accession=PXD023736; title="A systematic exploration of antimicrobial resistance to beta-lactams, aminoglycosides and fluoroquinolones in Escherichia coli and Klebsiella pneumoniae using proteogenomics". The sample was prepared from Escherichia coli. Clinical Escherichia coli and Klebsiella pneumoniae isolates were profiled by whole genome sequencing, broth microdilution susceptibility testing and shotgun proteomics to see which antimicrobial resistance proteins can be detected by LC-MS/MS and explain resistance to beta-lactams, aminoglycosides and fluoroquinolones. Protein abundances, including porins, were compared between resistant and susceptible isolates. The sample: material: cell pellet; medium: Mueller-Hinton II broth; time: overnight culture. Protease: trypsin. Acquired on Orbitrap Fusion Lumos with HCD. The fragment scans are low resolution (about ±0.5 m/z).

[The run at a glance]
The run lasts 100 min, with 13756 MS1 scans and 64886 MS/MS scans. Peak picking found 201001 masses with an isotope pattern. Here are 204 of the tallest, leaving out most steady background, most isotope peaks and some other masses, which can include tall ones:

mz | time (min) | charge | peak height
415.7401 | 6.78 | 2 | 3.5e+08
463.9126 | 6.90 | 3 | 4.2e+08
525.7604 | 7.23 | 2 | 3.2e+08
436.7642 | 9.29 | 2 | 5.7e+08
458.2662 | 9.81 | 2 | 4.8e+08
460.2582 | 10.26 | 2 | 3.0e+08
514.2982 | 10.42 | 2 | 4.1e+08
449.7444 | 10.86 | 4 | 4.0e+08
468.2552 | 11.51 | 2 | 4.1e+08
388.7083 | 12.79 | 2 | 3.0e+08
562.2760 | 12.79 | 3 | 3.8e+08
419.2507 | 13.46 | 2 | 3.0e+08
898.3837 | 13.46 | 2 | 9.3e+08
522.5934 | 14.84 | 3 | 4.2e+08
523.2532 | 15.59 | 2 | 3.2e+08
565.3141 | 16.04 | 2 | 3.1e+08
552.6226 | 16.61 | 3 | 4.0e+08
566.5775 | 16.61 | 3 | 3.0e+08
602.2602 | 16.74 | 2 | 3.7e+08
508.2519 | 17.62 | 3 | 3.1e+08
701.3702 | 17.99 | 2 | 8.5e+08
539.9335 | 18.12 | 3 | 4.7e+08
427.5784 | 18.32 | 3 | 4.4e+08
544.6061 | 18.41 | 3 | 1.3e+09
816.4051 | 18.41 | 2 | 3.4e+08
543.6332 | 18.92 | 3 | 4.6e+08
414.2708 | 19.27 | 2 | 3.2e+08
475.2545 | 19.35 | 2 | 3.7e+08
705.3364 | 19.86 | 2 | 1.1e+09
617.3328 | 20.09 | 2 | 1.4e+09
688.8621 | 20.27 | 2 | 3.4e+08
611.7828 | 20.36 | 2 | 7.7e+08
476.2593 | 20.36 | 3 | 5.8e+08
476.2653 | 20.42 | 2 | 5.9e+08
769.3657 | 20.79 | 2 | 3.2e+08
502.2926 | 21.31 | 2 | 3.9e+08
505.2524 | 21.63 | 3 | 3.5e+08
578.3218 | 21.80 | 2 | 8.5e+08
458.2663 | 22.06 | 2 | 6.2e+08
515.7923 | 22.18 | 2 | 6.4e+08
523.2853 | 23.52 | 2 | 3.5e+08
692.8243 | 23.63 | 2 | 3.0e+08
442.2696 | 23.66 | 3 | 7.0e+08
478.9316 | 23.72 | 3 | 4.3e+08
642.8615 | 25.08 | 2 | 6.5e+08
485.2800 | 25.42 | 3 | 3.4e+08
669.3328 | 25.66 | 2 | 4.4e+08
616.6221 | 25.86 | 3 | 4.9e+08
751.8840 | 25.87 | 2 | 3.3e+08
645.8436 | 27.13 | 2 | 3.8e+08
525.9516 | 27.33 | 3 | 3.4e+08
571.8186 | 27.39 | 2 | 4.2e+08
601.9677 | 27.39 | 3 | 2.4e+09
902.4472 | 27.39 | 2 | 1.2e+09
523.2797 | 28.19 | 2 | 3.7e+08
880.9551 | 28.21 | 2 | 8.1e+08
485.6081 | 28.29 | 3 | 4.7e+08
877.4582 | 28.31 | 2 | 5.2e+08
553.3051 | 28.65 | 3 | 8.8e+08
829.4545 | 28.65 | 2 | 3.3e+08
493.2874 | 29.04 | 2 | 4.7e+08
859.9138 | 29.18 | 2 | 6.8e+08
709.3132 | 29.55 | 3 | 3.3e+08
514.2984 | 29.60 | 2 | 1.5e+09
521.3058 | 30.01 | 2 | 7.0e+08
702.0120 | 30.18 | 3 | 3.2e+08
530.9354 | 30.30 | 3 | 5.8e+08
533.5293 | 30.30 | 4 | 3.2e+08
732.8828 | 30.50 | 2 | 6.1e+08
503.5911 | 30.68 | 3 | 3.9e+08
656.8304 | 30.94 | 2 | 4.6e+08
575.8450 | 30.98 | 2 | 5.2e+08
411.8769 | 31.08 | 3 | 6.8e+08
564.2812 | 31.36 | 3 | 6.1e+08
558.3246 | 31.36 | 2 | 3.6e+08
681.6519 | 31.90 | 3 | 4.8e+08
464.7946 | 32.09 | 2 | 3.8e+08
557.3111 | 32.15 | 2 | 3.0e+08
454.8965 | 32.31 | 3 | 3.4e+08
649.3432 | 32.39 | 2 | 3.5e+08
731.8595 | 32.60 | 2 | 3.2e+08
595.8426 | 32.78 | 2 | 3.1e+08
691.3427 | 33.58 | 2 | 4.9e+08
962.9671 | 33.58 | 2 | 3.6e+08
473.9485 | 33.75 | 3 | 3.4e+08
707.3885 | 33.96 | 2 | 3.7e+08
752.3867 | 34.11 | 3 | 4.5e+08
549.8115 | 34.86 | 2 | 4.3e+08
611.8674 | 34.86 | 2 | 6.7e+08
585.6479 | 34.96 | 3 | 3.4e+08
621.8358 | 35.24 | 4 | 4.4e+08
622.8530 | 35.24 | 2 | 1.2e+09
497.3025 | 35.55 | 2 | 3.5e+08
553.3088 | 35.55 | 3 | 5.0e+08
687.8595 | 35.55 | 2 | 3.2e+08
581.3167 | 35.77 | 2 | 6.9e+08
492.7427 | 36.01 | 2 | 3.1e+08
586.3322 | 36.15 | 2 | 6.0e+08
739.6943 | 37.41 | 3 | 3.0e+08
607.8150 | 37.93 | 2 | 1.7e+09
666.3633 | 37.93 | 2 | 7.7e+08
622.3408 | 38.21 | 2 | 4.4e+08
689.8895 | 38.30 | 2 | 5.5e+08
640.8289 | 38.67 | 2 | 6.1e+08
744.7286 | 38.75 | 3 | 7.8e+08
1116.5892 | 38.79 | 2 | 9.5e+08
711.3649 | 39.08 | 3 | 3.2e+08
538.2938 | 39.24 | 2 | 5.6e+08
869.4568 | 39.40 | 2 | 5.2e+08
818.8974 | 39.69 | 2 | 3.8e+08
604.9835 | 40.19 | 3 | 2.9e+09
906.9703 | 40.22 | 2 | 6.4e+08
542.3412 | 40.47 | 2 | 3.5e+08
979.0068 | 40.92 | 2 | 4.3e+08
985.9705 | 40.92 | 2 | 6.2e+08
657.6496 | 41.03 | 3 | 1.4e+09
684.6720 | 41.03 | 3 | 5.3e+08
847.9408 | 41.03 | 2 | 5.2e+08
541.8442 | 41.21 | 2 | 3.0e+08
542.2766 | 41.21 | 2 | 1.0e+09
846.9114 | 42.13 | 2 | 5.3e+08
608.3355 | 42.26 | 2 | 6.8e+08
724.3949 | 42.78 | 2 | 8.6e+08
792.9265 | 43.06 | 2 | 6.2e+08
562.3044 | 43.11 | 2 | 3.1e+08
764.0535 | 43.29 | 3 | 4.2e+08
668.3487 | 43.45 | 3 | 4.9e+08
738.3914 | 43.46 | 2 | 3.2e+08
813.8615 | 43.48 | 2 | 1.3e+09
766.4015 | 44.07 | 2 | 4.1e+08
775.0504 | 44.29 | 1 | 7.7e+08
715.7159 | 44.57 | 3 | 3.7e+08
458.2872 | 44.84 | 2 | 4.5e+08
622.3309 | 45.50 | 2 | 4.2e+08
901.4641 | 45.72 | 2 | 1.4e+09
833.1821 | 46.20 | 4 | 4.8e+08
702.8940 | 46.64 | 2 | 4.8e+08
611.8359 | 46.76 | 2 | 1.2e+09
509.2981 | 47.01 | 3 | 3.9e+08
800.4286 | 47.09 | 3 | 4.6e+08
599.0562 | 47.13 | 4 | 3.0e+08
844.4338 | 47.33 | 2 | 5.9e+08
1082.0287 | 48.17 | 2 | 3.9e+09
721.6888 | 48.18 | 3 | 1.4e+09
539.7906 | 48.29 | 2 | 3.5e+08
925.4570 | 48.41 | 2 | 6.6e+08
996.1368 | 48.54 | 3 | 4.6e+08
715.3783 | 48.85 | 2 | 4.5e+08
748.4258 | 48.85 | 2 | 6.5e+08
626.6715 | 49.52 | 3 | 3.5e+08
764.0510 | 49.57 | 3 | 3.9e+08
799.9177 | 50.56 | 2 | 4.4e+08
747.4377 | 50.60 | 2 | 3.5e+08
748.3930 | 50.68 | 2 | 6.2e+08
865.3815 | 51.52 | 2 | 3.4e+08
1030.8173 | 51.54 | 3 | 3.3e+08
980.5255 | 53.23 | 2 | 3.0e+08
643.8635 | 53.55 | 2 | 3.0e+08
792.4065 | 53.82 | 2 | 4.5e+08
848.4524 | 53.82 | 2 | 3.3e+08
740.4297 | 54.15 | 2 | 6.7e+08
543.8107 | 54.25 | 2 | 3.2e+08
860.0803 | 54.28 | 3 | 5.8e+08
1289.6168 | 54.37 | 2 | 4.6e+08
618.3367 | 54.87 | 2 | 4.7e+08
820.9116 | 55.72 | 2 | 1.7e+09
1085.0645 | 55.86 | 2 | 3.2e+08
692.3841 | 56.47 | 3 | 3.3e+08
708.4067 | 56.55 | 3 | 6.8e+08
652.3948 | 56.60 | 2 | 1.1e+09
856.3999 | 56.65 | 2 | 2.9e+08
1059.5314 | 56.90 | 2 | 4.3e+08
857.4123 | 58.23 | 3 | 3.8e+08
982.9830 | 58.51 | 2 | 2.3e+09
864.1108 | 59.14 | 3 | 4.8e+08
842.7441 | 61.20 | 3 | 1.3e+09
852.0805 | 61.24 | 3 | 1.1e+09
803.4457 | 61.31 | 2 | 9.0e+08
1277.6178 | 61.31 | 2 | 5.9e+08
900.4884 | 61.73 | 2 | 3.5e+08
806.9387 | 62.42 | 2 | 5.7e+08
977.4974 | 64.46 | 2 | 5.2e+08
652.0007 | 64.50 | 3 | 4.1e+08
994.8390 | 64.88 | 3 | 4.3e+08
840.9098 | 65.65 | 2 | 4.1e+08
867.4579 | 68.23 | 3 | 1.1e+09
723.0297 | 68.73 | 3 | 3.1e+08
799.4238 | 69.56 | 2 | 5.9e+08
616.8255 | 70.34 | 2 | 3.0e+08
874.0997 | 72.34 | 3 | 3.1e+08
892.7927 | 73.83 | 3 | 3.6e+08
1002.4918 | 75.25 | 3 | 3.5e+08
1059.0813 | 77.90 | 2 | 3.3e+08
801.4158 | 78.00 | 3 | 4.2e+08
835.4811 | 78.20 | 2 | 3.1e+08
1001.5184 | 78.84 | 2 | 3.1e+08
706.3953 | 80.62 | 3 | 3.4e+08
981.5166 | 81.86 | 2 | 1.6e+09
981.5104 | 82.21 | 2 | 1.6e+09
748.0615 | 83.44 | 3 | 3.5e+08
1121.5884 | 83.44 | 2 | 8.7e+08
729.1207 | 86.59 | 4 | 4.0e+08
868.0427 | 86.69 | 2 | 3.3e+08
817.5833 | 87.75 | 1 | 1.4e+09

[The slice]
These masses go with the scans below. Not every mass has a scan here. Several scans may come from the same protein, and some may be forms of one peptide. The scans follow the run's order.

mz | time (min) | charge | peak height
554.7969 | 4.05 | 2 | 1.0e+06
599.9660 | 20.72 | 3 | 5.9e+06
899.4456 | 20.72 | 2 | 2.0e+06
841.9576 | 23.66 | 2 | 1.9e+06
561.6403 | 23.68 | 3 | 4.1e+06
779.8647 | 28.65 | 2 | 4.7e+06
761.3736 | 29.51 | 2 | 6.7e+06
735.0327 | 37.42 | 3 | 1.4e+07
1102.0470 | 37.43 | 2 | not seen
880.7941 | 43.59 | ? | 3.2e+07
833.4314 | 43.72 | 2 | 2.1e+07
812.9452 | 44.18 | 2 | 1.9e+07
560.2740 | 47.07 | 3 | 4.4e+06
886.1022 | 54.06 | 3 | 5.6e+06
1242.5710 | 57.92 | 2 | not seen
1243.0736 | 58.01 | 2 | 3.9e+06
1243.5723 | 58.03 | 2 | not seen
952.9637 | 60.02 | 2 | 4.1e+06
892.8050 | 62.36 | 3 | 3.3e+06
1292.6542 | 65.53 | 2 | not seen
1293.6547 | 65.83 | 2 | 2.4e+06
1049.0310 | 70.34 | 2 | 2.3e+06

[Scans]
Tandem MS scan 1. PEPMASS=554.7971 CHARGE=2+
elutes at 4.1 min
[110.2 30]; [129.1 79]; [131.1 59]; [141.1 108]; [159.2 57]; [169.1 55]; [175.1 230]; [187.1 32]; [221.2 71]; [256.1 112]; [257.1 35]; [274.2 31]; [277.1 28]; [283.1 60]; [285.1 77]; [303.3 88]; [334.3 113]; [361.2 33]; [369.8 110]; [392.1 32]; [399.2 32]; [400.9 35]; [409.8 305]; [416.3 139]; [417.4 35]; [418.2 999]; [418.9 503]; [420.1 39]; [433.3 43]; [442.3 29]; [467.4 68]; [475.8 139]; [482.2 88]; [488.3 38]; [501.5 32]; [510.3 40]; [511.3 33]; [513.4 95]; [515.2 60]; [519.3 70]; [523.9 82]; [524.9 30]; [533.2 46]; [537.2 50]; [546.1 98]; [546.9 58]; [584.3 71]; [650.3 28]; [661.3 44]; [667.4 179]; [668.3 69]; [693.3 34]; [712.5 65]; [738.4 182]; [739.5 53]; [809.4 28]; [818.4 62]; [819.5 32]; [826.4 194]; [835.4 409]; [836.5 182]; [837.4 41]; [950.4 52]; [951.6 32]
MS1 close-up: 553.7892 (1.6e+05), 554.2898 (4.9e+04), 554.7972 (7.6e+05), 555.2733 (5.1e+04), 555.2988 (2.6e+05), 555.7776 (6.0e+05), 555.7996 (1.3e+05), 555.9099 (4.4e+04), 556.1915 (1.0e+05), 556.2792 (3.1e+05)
Identified fragments: 175.1 -> y1 +R | 303.3 -> y2 +K | 416.3 -> y3 +L | 667.4 -> y5 +NH | 334.3 -> y5^2 | 738.4 -> y6 +A | 369.8 -> y6^2 | 835.4 -> y7 +P | 418.2 -> y7^2 | 950.4 -> y8 +D | 475.8 -> y8^2 | 519.3 -> y9^2 +S | 159.2 -> b2 +AS | 274.2 -> b3 +D | 442.3 -> b5 +PA | 693.3 -> b7 +NH | 285.1 -> y2-18 | 399.2 -> y3-17 | 650.3 -> y5-17 | 818.4 -> y7-17 | 141.1 -> b2-18 | 256.1 -> b3-18 | 131.1 -> a2 | 546.1 -> p-18^2 | 110.2 -> imm(H) | 417.4 -> y3+i | 668.3 -> y5+i | 739.5 -> y6+i | 819.5 -> y7-17+i | 836.5 -> y7+i | 951.6 -> y8+i
Proposed peptide: ASDPANHLKR
P(correct): 0.99
Other possibilities: none

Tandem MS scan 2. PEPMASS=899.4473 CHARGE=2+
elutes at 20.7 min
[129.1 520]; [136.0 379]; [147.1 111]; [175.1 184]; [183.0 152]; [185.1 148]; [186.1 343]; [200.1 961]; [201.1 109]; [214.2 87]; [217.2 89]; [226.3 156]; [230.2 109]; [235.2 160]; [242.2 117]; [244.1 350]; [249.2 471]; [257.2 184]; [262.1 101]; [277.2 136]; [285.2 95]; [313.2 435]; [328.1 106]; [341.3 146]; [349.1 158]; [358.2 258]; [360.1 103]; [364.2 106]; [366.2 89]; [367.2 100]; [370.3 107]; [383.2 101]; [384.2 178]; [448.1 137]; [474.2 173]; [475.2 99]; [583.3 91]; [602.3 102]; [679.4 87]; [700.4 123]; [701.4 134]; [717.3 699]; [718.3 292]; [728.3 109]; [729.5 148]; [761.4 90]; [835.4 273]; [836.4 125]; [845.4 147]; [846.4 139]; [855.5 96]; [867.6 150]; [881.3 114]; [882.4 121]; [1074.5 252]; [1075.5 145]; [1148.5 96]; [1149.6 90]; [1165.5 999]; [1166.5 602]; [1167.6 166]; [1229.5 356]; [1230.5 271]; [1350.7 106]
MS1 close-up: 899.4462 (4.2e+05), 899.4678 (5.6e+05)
Identified fragments: 147.1 -> y1 +K | 244.1 -> y2 +P | 358.2 -> y3 +N | 717.3 -> y6 +PFD | 845.4 -> y7 +K | 1074.5 -> y9 +TQ | 761.4 -> y13^2 | 277.2 -> b2 +YI | 364.2 -> b3 +S | 129.1 -> y1-18 | 602.3 -> y5-18 | 700.4 -> y6-17 | 249.2 -> a2 | 718.3 -> y6+i | 1075.5 -> y9+i
Proposed peptide: YISM(ox)NVTQKPFDNPK
P(correct): 0.99
Other possibilities: none

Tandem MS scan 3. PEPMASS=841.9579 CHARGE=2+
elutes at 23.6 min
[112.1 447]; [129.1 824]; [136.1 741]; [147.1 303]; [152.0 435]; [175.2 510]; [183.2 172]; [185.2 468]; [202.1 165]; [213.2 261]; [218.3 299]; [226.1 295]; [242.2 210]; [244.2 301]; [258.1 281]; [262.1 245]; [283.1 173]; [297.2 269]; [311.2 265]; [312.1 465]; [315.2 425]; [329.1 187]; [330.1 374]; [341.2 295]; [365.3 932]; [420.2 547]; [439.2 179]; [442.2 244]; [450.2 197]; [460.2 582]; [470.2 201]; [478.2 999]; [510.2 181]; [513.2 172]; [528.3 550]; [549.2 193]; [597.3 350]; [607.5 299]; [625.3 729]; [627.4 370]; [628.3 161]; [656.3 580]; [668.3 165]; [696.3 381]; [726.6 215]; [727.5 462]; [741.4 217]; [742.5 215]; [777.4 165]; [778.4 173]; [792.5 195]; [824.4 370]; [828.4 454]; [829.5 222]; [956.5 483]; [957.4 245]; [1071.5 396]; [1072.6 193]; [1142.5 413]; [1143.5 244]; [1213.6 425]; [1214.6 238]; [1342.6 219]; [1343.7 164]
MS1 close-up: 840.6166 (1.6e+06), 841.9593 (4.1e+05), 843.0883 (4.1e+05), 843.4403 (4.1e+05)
Identified fragments: 175.2 -> y1 +R | 627.4 -> y5 | 741.4 -> y6 +N | 828.4 -> y7 +S | 956.5 -> y8 +K | 1071.5 -> y9 +D | 1142.5 -> y10 +A | 1213.6 -> y11 +A | 607.5 -> y11^2 | 1342.6 -> y12 +E | 792.5 -> y14^2 +LQ | 213.2 -> b2 +VL | 341.2 -> b3 +Q | 470.2 -> b4 +E | 185.2 -> a2 | 442.2 -> a4 | 513.2 -> a5 or y4-17 | 628.3 -> y5+i | 829.5 -> y7+i | 957.4 -> y8+i | 1072.6 -> y9+i | 1143.5 -> y10+i | 1214.6 -> y11+i | 1343.7 -> y12+i
Proposed peptide: VLQEAADKSNPLIER
P(correct): 0.99
Other possibilities: none

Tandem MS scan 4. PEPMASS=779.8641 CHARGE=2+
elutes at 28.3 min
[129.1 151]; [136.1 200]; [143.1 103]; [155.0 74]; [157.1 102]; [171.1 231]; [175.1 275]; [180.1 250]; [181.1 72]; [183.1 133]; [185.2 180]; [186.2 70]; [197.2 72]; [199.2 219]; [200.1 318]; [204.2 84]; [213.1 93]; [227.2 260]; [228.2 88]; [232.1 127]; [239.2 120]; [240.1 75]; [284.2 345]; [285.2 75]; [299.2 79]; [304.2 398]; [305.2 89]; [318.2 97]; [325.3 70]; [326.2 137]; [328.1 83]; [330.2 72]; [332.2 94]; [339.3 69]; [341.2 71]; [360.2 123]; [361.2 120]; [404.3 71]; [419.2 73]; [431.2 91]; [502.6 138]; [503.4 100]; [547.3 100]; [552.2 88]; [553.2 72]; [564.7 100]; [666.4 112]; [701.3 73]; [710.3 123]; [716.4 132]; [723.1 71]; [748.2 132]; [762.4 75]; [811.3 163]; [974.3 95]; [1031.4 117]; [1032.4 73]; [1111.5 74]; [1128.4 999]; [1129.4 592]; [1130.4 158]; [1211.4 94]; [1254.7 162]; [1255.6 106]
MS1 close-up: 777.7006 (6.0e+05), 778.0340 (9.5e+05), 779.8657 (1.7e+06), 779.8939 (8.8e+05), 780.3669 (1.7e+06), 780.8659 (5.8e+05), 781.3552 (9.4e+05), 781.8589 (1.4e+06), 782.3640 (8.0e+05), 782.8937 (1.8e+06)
Identified fragments: 175.1 -> y1 +R | 232.1 -> y2 +G | 361.2 -> y3 +E | 547.3 -> y5 +GE | 710.3 -> y6 +Y | 811.3 -> y7 +T | 974.3 -> y8 +Y | 1031.4 -> y9 +G | 1128.4 -> y10 +P | 564.7 -> y10^2 | 171.1 -> b2 +VA | 284.2 -> b3 +I | 431.2 -> b4 +M(ox) | 157.1 -> y1-18 | 1111.5 -> y10-17 | 143.1 -> a2 | 136.1 -> imm(Y) | 1032.4 -> y9+i | 1129.4 -> y10+i
Proposed peptide: VAIM(ox)PGYTYGEEGR
P(correct): 0.99
Other possibilities: none

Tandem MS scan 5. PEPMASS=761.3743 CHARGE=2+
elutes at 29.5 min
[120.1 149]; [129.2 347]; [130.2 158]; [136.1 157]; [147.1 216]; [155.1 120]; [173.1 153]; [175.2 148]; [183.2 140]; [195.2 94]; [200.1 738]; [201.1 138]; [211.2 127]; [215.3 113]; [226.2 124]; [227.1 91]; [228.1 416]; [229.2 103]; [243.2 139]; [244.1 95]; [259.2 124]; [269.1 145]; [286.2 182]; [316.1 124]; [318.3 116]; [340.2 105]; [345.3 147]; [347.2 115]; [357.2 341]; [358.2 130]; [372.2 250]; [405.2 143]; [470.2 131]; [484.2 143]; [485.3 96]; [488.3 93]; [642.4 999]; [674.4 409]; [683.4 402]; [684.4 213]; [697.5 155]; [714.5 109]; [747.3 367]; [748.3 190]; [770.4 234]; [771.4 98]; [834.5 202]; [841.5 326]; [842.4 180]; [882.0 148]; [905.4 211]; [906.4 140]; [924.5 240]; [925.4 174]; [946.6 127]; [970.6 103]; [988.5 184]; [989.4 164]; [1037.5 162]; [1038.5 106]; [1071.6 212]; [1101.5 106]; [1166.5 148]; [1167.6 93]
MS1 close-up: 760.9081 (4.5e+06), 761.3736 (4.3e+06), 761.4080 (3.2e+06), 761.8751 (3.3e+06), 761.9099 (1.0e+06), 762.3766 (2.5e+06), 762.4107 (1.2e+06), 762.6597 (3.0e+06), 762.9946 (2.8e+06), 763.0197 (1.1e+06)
Identified fragments: 175.2 -> y1 +R | 747.3 -> y6 | 834.5 -> y7 +S | 905.4 -> y8 +A | 228.1 -> b2 +NI | 357.2 -> b3 +E | 470.2 -> b4 +L | 286.2 -> y2-17 | 211.2 -> b2-17 | 340.2 -> b3-17 | 200.1 -> a2 | 748.3 -> y6+i | 906.4 -> y8+i
Proposed peptide: NIELM(ox)ASPSIM(ox)QR
P(correct): 0.99
Other possibilities: none

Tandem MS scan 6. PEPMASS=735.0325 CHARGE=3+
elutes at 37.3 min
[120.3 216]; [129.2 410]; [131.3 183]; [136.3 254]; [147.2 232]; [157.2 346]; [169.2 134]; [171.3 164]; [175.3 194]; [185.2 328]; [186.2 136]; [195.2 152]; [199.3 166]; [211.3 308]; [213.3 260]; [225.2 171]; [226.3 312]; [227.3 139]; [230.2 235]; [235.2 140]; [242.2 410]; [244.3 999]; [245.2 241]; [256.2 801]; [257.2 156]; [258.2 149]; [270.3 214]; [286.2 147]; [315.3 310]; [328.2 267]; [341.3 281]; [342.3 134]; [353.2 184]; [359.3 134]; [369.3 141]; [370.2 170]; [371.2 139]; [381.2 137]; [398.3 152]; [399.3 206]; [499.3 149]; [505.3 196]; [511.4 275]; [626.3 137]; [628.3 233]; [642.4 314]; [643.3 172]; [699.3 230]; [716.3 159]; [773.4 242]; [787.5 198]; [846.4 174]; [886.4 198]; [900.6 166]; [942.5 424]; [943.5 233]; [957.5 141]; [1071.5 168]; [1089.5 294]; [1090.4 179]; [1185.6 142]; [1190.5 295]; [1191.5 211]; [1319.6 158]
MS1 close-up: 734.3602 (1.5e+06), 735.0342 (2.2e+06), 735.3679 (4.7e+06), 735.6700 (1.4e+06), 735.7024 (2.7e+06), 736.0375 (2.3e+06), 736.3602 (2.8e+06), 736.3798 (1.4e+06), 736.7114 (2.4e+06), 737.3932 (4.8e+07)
Identified fragments: 147.2 -> y1 +K | 244.3 -> y2 +P | 315.3 -> y3 +A | 505.3 -> y4 +W(kyn) | 642.4 -> y5 +H | 942.5 -> y8 +GNE | 1089.5 -> y9 +F | 1190.5 -> y10 +T | 1319.6 -> y11 +E | 157.2 -> b2 +VG | 256.2 -> b3 +V | 369.3 -> b4 +L | 185.2 -> b4^2 | 226.3 -> y2-18 | 1071.5 -> y9-18 | 341.3 -> a4 | 129.2 -> a2 or y1-18 | 120.3 -> imm(F) | 643.3 -> y5+i | 943.5 -> y8+i | 1090.4 -> y9+i | 1191.5 -> y10+i
Proposed peptide: VGVLQGTTQETFGNEHW(kyn)APK
P(correct): 0.90
Other possibilities: none

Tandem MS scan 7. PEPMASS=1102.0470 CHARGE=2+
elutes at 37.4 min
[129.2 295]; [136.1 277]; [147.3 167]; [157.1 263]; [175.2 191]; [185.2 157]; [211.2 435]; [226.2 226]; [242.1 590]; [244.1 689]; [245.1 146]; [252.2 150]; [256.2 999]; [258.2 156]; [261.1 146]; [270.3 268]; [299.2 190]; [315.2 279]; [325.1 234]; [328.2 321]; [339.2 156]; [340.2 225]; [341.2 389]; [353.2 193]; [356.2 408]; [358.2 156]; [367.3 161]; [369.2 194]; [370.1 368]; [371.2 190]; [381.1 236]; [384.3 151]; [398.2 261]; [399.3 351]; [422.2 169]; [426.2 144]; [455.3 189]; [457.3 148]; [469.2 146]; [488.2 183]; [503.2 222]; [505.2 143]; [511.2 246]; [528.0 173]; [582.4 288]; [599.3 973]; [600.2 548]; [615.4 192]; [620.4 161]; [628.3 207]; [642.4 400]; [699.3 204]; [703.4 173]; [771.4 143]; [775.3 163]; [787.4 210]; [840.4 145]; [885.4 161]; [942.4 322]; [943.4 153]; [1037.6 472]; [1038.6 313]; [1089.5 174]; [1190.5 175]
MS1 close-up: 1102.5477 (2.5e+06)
The same neutral mass as scan 6, at another charge and at about the same time. Shared peaks include scan 6's y1, y2, y3, y4, y5, y8, y9 and y10.
Identified fragments: 147.3 -> y1 +K | 244.1 -> y2 +P | 315.2 -> y3 +A | 505.2 -> y4 +W(kyn) | 642.4 -> y5 +H | 771.4 -> y6 +E | 885.4 -> y7 +N | 942.4 -> y8 +G | 1089.5 -> y9 +F | 1190.5 -> y10 +T | 157.1 -> b2 +VG | 256.2 -> b3 +V | 369.2 -> b4 +L | 226.2 -> y2-18 | 341.2 -> a4 | 129.2 -> a2 or y1-18 | 943.4 -> y8+i
Proposed peptide: VGVLQGTTQETFGNEHW(kyn)APK
P(correct): 0.90
Other possibilities: none

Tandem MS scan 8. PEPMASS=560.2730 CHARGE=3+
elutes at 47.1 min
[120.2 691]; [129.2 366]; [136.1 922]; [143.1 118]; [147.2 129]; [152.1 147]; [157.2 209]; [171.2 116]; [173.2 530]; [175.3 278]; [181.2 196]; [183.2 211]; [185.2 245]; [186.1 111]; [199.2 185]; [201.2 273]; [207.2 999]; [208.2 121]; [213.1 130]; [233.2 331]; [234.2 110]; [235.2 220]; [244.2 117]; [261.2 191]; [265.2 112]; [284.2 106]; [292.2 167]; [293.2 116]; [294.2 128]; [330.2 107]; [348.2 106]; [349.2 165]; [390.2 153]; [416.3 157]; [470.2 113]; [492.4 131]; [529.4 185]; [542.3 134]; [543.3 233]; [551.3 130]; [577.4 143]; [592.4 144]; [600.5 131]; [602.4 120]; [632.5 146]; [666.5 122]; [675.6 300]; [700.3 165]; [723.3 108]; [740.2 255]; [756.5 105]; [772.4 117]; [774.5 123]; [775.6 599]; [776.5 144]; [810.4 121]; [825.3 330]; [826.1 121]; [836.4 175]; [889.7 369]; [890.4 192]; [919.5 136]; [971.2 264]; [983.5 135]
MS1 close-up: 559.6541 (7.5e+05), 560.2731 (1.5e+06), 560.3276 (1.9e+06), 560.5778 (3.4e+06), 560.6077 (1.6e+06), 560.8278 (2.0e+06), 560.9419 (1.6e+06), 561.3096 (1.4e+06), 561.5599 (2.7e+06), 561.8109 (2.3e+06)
Identified fragments: 147.2 -> y1 +K | 294.2 -> y2 +M(ox) | 551.3 -> y4 +KE | 666.5 -> y5 +D | 836.4 -> y7 +GL | 983.5 -> y8 +F | 492.4 -> y8^2 | 577.4 -> y10^2 +GL | 723.3 -> y12^2 +YQ | 235.2 -> b2 +SF | 129.2 -> y1-18 | 207.2 -> a2 | 120.2 -> imm(F) | 136.1 -> imm(Y)
Proposed peptide: SFYQGLFGLDKEM(ox)K
P(correct): 0.90
Other possibilities: none

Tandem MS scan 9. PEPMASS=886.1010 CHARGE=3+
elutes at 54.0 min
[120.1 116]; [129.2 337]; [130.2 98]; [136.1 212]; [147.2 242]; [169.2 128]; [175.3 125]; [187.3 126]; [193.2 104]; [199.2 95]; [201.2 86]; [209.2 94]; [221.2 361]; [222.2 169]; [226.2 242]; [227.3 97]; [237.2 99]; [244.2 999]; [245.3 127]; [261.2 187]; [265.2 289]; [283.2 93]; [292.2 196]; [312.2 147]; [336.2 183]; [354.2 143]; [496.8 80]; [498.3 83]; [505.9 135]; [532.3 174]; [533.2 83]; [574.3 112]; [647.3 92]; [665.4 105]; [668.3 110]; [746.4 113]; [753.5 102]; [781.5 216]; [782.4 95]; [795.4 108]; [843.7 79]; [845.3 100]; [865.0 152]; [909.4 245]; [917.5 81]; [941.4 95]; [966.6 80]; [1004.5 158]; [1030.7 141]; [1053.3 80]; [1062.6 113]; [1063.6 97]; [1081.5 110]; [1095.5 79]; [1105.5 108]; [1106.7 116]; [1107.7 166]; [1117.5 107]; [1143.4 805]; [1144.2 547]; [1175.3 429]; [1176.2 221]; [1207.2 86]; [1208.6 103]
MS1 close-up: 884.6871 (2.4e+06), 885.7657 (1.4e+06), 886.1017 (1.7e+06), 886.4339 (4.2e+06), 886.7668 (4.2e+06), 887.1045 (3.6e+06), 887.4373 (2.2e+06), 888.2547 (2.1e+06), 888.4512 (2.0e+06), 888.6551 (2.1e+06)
Identified fragments: none
Proposed peptide: unassigned

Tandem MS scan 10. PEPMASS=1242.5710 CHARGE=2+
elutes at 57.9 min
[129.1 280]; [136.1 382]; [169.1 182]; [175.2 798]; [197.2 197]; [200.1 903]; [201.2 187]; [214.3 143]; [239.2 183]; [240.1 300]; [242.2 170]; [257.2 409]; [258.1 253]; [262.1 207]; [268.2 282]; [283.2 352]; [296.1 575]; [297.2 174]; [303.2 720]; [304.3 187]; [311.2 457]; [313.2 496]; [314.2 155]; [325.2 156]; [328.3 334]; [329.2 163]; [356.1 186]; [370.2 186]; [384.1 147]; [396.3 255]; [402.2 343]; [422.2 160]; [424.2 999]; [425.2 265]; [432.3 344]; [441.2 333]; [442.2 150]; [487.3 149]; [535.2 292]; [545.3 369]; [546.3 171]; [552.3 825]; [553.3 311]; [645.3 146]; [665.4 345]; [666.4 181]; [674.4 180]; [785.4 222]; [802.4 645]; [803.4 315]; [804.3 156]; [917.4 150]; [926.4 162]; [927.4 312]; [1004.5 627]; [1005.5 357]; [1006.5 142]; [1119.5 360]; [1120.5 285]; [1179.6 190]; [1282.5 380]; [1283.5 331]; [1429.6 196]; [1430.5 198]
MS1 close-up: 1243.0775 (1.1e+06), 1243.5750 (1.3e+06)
Identified fragments: 175.2 -> y1 +R | 303.2 -> y2 +K | 432.3 -> y3 +E | 545.3 -> y4 +I | 674.4 -> y5 +E | 802.4 -> y6 +Q | 917.4 -> y7 +D | 1004.5 -> y8 +S | 1119.5 -> y9 +D | 1282.5 -> y10 +Y | 1429.6 -> y11 +F | 296.1 -> b3 +(pyro)-QLA | 424.2 -> b4 +Q | 552.3 -> b5 +Q | 665.4 -> b6 +L | 926.4 -> b8 +NM(ox) | 785.4 -> y6-17 | 535.2 -> b5-17 | 197.2 -> a2 | 268.2 -> a3 | 396.3 -> a4 | 136.1 -> imm(Y) | 425.2 -> b4+i | 546.3 -> y4+i | 553.3 -> b5+i | 666.4 -> b6+i | 803.4 -> y6+i | 1005.5 -> y8+i | 1120.5 -> y9+i | 1283.5 -> y10+i | 1430.5 -> y11+i
Proposed peptide: (pyro)-QLAQQLNM(ox)EFYDSDQEIEKR
P(correct): 0.99
Other possibilities: none

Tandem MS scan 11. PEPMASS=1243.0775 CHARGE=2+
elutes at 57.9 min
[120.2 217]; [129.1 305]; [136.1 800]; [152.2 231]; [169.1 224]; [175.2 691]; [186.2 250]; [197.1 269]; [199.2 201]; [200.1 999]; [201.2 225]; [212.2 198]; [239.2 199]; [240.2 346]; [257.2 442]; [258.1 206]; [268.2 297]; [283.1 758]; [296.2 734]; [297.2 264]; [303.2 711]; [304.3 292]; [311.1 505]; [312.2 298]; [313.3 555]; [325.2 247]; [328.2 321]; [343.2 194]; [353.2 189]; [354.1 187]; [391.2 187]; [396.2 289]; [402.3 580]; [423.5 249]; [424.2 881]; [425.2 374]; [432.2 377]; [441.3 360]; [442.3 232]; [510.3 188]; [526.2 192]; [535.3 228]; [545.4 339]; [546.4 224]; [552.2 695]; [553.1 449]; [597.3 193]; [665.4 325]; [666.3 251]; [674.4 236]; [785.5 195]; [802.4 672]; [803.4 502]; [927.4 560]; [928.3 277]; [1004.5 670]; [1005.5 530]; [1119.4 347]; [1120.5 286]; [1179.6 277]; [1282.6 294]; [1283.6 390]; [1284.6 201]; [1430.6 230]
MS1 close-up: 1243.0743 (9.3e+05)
Compared with scan 10, the neutral mass is about 1.01 Da heavier. Shared peaks include that scan's y2, y3, y4, y5, y6, y8, y9 and y10.
Identified fragments: 175.2 -> y1 +R | 303.2 -> y2 +K | 432.2 -> y3 +E | 545.4 -> y4 +I | 674.4 -> y5 +E | 802.4 -> y6 +Q | 1004.5 -> y8 +SD | 1119.4 -> y9 +D | 1282.6 -> y10 +Y | 313.3 -> b3 +QLA | 441.3 -> b4 +Q | 927.4 -> b8 | 785.5 -> y6-17 | 296.2 -> b3-17 | 424.2 -> b4-17 | 552.2 -> b5-17 | 665.4 -> b6-17 | 120.2 -> imm(F) | 136.1 -> imm(Y) | 928.3 -> b8+i | 1005.5 -> y8+i | 1120.5 -> y9+i
Proposed peptide: QLAQQLNMEFYDSDQEIEKR
P(correct): 0.90
Other possibilities: none

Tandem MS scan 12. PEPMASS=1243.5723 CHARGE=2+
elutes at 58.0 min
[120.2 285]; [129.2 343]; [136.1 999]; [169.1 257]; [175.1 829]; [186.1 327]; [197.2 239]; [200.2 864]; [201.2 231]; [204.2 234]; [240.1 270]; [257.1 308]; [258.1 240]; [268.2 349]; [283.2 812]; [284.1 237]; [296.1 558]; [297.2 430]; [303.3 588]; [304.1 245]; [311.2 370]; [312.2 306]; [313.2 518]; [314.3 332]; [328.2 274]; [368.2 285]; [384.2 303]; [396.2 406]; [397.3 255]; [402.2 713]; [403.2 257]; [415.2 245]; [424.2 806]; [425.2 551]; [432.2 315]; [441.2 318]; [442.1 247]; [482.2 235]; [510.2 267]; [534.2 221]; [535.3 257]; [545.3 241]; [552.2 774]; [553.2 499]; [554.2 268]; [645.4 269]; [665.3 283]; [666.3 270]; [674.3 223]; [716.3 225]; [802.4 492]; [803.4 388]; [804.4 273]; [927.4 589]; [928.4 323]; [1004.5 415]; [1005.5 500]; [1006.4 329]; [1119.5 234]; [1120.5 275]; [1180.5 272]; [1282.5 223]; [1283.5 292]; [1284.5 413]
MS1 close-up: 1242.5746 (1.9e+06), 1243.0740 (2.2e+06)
Compared with scan 11, the neutral mass is about 0.99 Da heavier. Recurring here: scan 11's y2, y3, y4, y5, y6, y8, y9 and y10.
Identified fragments: 175.1 -> y1 +R | 303.3 -> y2 +K | 432.2 -> y3 +E | 545.3 -> y4 +I | 674.3 -> y5 +E | 802.4 -> y6 +Q | 1004.5 -> y8 +SD | 1119.5 -> y9 +D | 1282.5 -> y10 +Y | 313.2 -> b3 +QLA | 415.2 -> y3-17 | 296.1 -> b3-17 | 424.2 -> b4-18 | 552.2 -> b5-18 | 665.3 -> b6-18 | 120.2 -> imm(F) | 136.1 -> imm(Y)
Proposed peptide: QLAQ(deam)QLNMEFYDSDQEIEKR
P(correct): 0.50
Other possibilities: Q(deam)LAQQLNMEFYDSDQEIEKR 0.30; QLAQQ(deam)LNMEFYDSDQEIEKR 0.10

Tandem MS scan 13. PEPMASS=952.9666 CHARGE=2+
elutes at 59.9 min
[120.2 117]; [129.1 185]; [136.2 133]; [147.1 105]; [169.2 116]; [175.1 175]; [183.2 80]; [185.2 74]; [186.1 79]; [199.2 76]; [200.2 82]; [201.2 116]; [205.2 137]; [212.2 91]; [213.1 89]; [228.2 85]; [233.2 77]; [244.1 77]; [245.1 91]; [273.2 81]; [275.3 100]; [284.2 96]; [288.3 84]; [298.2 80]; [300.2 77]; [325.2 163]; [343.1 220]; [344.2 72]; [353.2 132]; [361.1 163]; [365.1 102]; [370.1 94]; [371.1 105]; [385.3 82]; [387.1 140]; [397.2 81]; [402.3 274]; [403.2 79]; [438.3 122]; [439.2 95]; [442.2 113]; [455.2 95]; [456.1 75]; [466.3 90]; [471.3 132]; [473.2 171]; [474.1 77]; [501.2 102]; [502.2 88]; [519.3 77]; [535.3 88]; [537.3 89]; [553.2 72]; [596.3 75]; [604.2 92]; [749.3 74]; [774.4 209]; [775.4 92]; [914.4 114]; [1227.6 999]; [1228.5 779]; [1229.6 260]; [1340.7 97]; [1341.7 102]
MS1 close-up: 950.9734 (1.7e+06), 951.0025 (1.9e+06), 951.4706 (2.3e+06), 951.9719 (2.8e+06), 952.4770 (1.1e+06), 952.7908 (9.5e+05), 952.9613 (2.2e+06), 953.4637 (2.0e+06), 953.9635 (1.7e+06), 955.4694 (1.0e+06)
Identified fragments: 175.1 -> y1 +R | 288.3 -> y2 +I | 402.3 -> y3 +N | 604.2 -> y5 +SD | 774.4 -> y7 +GI | 1227.6 -> y11 | 1340.7 -> y12 +I | 205.2 -> b2 +GM(ox) | 365.1 -> b3 +C(cam) | 775.4 -> b7 | 403.2 -> y3+i | 1228.5 -> y11+i | 1341.7 -> y12+i
Proposed peptide: GM(ox)C(cam)SLIPNLEGISDNIR
P(correct): 0.99
Other possibilities: none

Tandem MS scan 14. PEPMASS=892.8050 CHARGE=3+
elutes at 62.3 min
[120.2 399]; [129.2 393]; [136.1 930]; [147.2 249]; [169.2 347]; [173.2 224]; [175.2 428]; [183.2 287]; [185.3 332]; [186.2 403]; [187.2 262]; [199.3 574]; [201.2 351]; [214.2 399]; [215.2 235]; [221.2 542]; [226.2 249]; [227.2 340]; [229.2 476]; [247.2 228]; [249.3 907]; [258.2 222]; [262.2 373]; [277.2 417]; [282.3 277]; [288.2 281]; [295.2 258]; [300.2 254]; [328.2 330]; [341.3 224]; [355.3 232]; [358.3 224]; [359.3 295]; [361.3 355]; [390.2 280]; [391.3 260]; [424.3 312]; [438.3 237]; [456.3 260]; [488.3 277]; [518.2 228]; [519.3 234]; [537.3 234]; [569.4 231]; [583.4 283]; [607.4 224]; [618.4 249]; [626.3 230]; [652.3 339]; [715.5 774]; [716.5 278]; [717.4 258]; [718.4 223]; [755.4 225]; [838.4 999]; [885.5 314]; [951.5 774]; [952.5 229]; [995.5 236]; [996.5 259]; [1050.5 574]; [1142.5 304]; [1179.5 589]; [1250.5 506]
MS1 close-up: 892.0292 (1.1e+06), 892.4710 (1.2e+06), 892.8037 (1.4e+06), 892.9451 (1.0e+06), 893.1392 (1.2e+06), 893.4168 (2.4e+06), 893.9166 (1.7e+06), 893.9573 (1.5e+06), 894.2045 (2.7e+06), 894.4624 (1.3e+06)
Identified fragments: 147.2 -> y1 +K | 361.3 -> y3 +TL | 618.4 -> y6 +SGI | 715.5 -> y7 +P | 358.3 -> y7^2 | 885.5 -> y9 +GL | 227.2 -> b2 +LL | 390.2 -> b3 +Y | 519.3 -> b4 +E | 583.4 -> b9^2 | 129.2 -> y1-18 | 456.3 -> y4-18 | 199.3 -> a2 | 996.5 -> y10-17 or y19-18^2 | 136.1 -> imm(Y) | 716.5 -> y7+i
Proposed peptide: LLYEM(ox)VDREIANAQQGLPSGITLK selected as M+1
P(correct): 0.30
Other possibilities: LLYEM(ox)VDREIANAQ(deam)QGLPSGITLK 0.30; LLYEM(ox)VDREIAN(deam)AQQGLPSGITLK 0.15; LLYEM(ox)VDREIANAQQ(deam)GLPSGITLK 0.10

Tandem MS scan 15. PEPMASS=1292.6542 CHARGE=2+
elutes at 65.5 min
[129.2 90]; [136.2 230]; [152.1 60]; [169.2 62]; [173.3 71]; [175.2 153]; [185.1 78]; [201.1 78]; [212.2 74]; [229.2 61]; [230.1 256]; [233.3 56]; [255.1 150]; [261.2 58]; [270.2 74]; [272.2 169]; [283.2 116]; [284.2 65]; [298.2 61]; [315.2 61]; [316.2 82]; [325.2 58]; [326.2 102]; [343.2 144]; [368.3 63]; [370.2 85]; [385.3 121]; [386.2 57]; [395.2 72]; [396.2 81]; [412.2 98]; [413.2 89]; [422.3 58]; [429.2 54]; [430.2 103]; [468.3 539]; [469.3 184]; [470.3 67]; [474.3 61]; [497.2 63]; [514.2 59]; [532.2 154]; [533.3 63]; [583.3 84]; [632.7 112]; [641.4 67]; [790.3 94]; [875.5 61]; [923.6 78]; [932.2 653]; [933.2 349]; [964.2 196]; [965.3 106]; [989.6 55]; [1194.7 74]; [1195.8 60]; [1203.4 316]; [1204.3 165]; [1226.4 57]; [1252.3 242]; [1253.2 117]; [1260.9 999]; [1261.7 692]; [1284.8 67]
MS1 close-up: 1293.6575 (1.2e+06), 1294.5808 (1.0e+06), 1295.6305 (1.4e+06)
Identified fragments: 175.2 -> y1 +R | 272.2 -> y2 +P | 385.3 -> y3 +L | 532.2 -> y4 +M(ox) | 964.2 -> y17^2 | 230.1 -> b2 +DN | 343.2 -> b3 +I | 430.2 -> b4 +S | 255.1 -> y2-17 | 368.3 -> y3-17 | 514.2 -> y4-18 | 212.2 -> b2-18 | 325.2 -> b3-18 | 326.2 -> b3-17 | 412.2 -> b4-18 | 641.4 -> b6-17 | 315.2 -> a3 | 533.3 -> y4+i
Proposed peptide: DNISLDLGNNAEAVILREDM(ox)LPR
P(correct): 0.90
Other possibilities: none

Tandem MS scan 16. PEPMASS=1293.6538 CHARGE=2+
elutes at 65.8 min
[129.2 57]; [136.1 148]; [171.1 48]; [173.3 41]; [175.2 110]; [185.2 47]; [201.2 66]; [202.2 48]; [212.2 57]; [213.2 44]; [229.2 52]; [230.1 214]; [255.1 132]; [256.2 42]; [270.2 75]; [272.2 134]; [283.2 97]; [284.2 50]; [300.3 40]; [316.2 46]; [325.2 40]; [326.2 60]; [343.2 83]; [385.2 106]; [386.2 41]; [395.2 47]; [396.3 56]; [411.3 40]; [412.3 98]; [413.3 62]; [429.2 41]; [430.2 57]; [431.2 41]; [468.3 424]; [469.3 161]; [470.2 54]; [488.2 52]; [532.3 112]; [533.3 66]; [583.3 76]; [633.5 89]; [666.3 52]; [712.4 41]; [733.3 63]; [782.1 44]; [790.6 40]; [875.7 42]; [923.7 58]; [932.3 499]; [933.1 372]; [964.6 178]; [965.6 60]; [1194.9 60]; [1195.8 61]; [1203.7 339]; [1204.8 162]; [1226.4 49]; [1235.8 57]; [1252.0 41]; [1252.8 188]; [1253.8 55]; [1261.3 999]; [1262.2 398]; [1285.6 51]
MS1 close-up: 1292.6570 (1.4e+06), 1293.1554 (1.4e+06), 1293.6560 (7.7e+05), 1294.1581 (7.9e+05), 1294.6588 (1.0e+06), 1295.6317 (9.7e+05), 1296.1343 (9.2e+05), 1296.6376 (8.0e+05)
Identified fragments: 175.2 -> y1 +R | 272.2 -> y2 +P | 385.2 -> y3 +L | 532.3 -> y4 +M(ox) | 932.3 -> y7 +RED | 964.6 -> y17^2 | 1235.8 -> y22^2 | 230.1 -> b2 +DN | 343.2 -> b3 +I | 430.2 -> b4 +S | 255.1 -> y2-17 | 212.2 -> b2-18 | 325.2 -> b3-18 | 326.2 -> b3-17 | 412.3 -> b4-18
Proposed peptide: DNISLDLGNN(deam)AEAVILREDM(ox)LPR selected as M+1
P(correct): 0.45
Other possibilities: DNISLDLGN(deam)NAEAVILREDM(ox)LPR selected as M+1 0.30; DNISLDLGNNAEAVILREDM(ox)LPR selected as M+2 0.10

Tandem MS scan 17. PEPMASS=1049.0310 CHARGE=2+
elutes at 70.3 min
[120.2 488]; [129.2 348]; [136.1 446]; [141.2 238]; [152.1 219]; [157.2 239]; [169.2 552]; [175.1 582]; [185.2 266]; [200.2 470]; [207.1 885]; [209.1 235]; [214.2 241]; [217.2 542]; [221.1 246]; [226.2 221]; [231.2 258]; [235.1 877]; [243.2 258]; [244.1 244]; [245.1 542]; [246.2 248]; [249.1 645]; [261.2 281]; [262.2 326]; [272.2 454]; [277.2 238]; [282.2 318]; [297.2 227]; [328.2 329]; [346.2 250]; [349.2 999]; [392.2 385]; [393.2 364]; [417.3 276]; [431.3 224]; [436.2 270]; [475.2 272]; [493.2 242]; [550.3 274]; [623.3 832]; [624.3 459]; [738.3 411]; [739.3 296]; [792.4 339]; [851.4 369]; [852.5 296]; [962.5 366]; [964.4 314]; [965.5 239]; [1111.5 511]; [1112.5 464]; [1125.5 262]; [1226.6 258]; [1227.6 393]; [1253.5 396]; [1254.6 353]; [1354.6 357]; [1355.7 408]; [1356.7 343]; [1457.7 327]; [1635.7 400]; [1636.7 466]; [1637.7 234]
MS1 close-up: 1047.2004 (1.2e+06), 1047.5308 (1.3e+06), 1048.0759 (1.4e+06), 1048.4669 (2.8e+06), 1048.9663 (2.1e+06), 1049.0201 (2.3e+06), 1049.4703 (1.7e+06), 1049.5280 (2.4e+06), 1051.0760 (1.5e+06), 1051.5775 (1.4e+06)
Identified fragments: 175.1 -> y1 +R | 262.2 -> y2 +S | 436.2 -> y4 +SS | 550.3 -> y5 +N | 792.4 -> y7 +IE | 962.5 -> y9 +GI | 1125.5 -> y10 +Y | 1253.5 -> y12 +GA | 1354.6 -> y13 +T | 1635.7 -> y16 +PAL | 235.1 -> b2 +SF | 157.2 -> y1-18 | 207.1 -> a2 | 349.2 -> y3 or b3 | 120.2 -> imm(F) | 136.1 -> imm(Y) | 1254.6 -> y12+i | 1636.7 -> y16+i
Proposed peptide: SFNIPALTGAYGIIENSSSR
P(correct): 0.99
Other possibilities: none

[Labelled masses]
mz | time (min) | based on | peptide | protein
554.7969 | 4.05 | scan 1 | ASDPANHLKR | gsiB
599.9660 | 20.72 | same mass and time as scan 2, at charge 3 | YISM(ox)NVTQKPFDNPK | gsiB
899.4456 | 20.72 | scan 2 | YISM(ox)NVTQKPFDNPK | gsiB
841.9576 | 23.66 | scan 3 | VLQEAADKSNPLIER | ppk
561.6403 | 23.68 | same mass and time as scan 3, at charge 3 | VLQEAADKSNPLIER | ppk
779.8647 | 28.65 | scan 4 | VAIM(ox)PGYTYGEEGR | malY
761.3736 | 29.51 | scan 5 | NIELM(ox)ASPSIM(ox)QR | gsiB
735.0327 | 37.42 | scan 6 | VGVLQGTTQETFGNEHW(kyn)APK | hisJ
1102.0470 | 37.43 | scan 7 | VGVLQGTTQETFGNEHW(kyn)APK | hisJ
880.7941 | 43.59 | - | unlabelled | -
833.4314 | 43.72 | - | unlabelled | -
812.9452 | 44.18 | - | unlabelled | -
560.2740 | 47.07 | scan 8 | SFYQGLFGLDKEM(ox)K | gsiB
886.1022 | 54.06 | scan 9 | unlabelled | -
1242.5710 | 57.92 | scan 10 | (pyro)-QLAQQLNM(ox)EFYDSDQEIEKR | aroK
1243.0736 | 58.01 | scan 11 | QLAQQLNMEFYDSDQEIEKR | aroK
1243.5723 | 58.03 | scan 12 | QLAQ(deam)QLNMEFYDSDQEIEKR (site uncertain) | aroK
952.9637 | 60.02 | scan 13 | GM(ox)C(cam)SLIPNLEGISDNIR | ppk
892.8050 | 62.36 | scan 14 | LLYEM(ox)VDREIANAQQGLPSGITLK selected as M+1 (modification uncertain) | ppk
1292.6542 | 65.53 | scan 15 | DNISLDLGNNAEAVILREDM(ox)LPR | nusA
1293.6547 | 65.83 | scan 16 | DNISLDLGNN(deam)AEAVILREDM(ox)LPR selected as M+1 (uncertain) | nusA
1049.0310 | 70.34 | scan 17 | SFNIPALTGAYGIIENSSSR | malY

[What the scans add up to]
- Scans 1, 2, 5 and 8: 4 peptides of Glutathione-binding protein GsiB (gsiB, Q8X6V9). These scans cover residues 57-70, 116-125 and 257-284 of its 512 residues.
- Scans 3, 13 and 14: 3 peptides of Polyphosphate kinase (ppk, P0A7B2). These scans cover residues 21-35, 513-536 and 565-581 of its 688 residues.
- Scans 4 and 17: 2 peptides of Protein MalY (malY, P23256). These scans cover residues 234-253 and 348-361 of its 390 residues.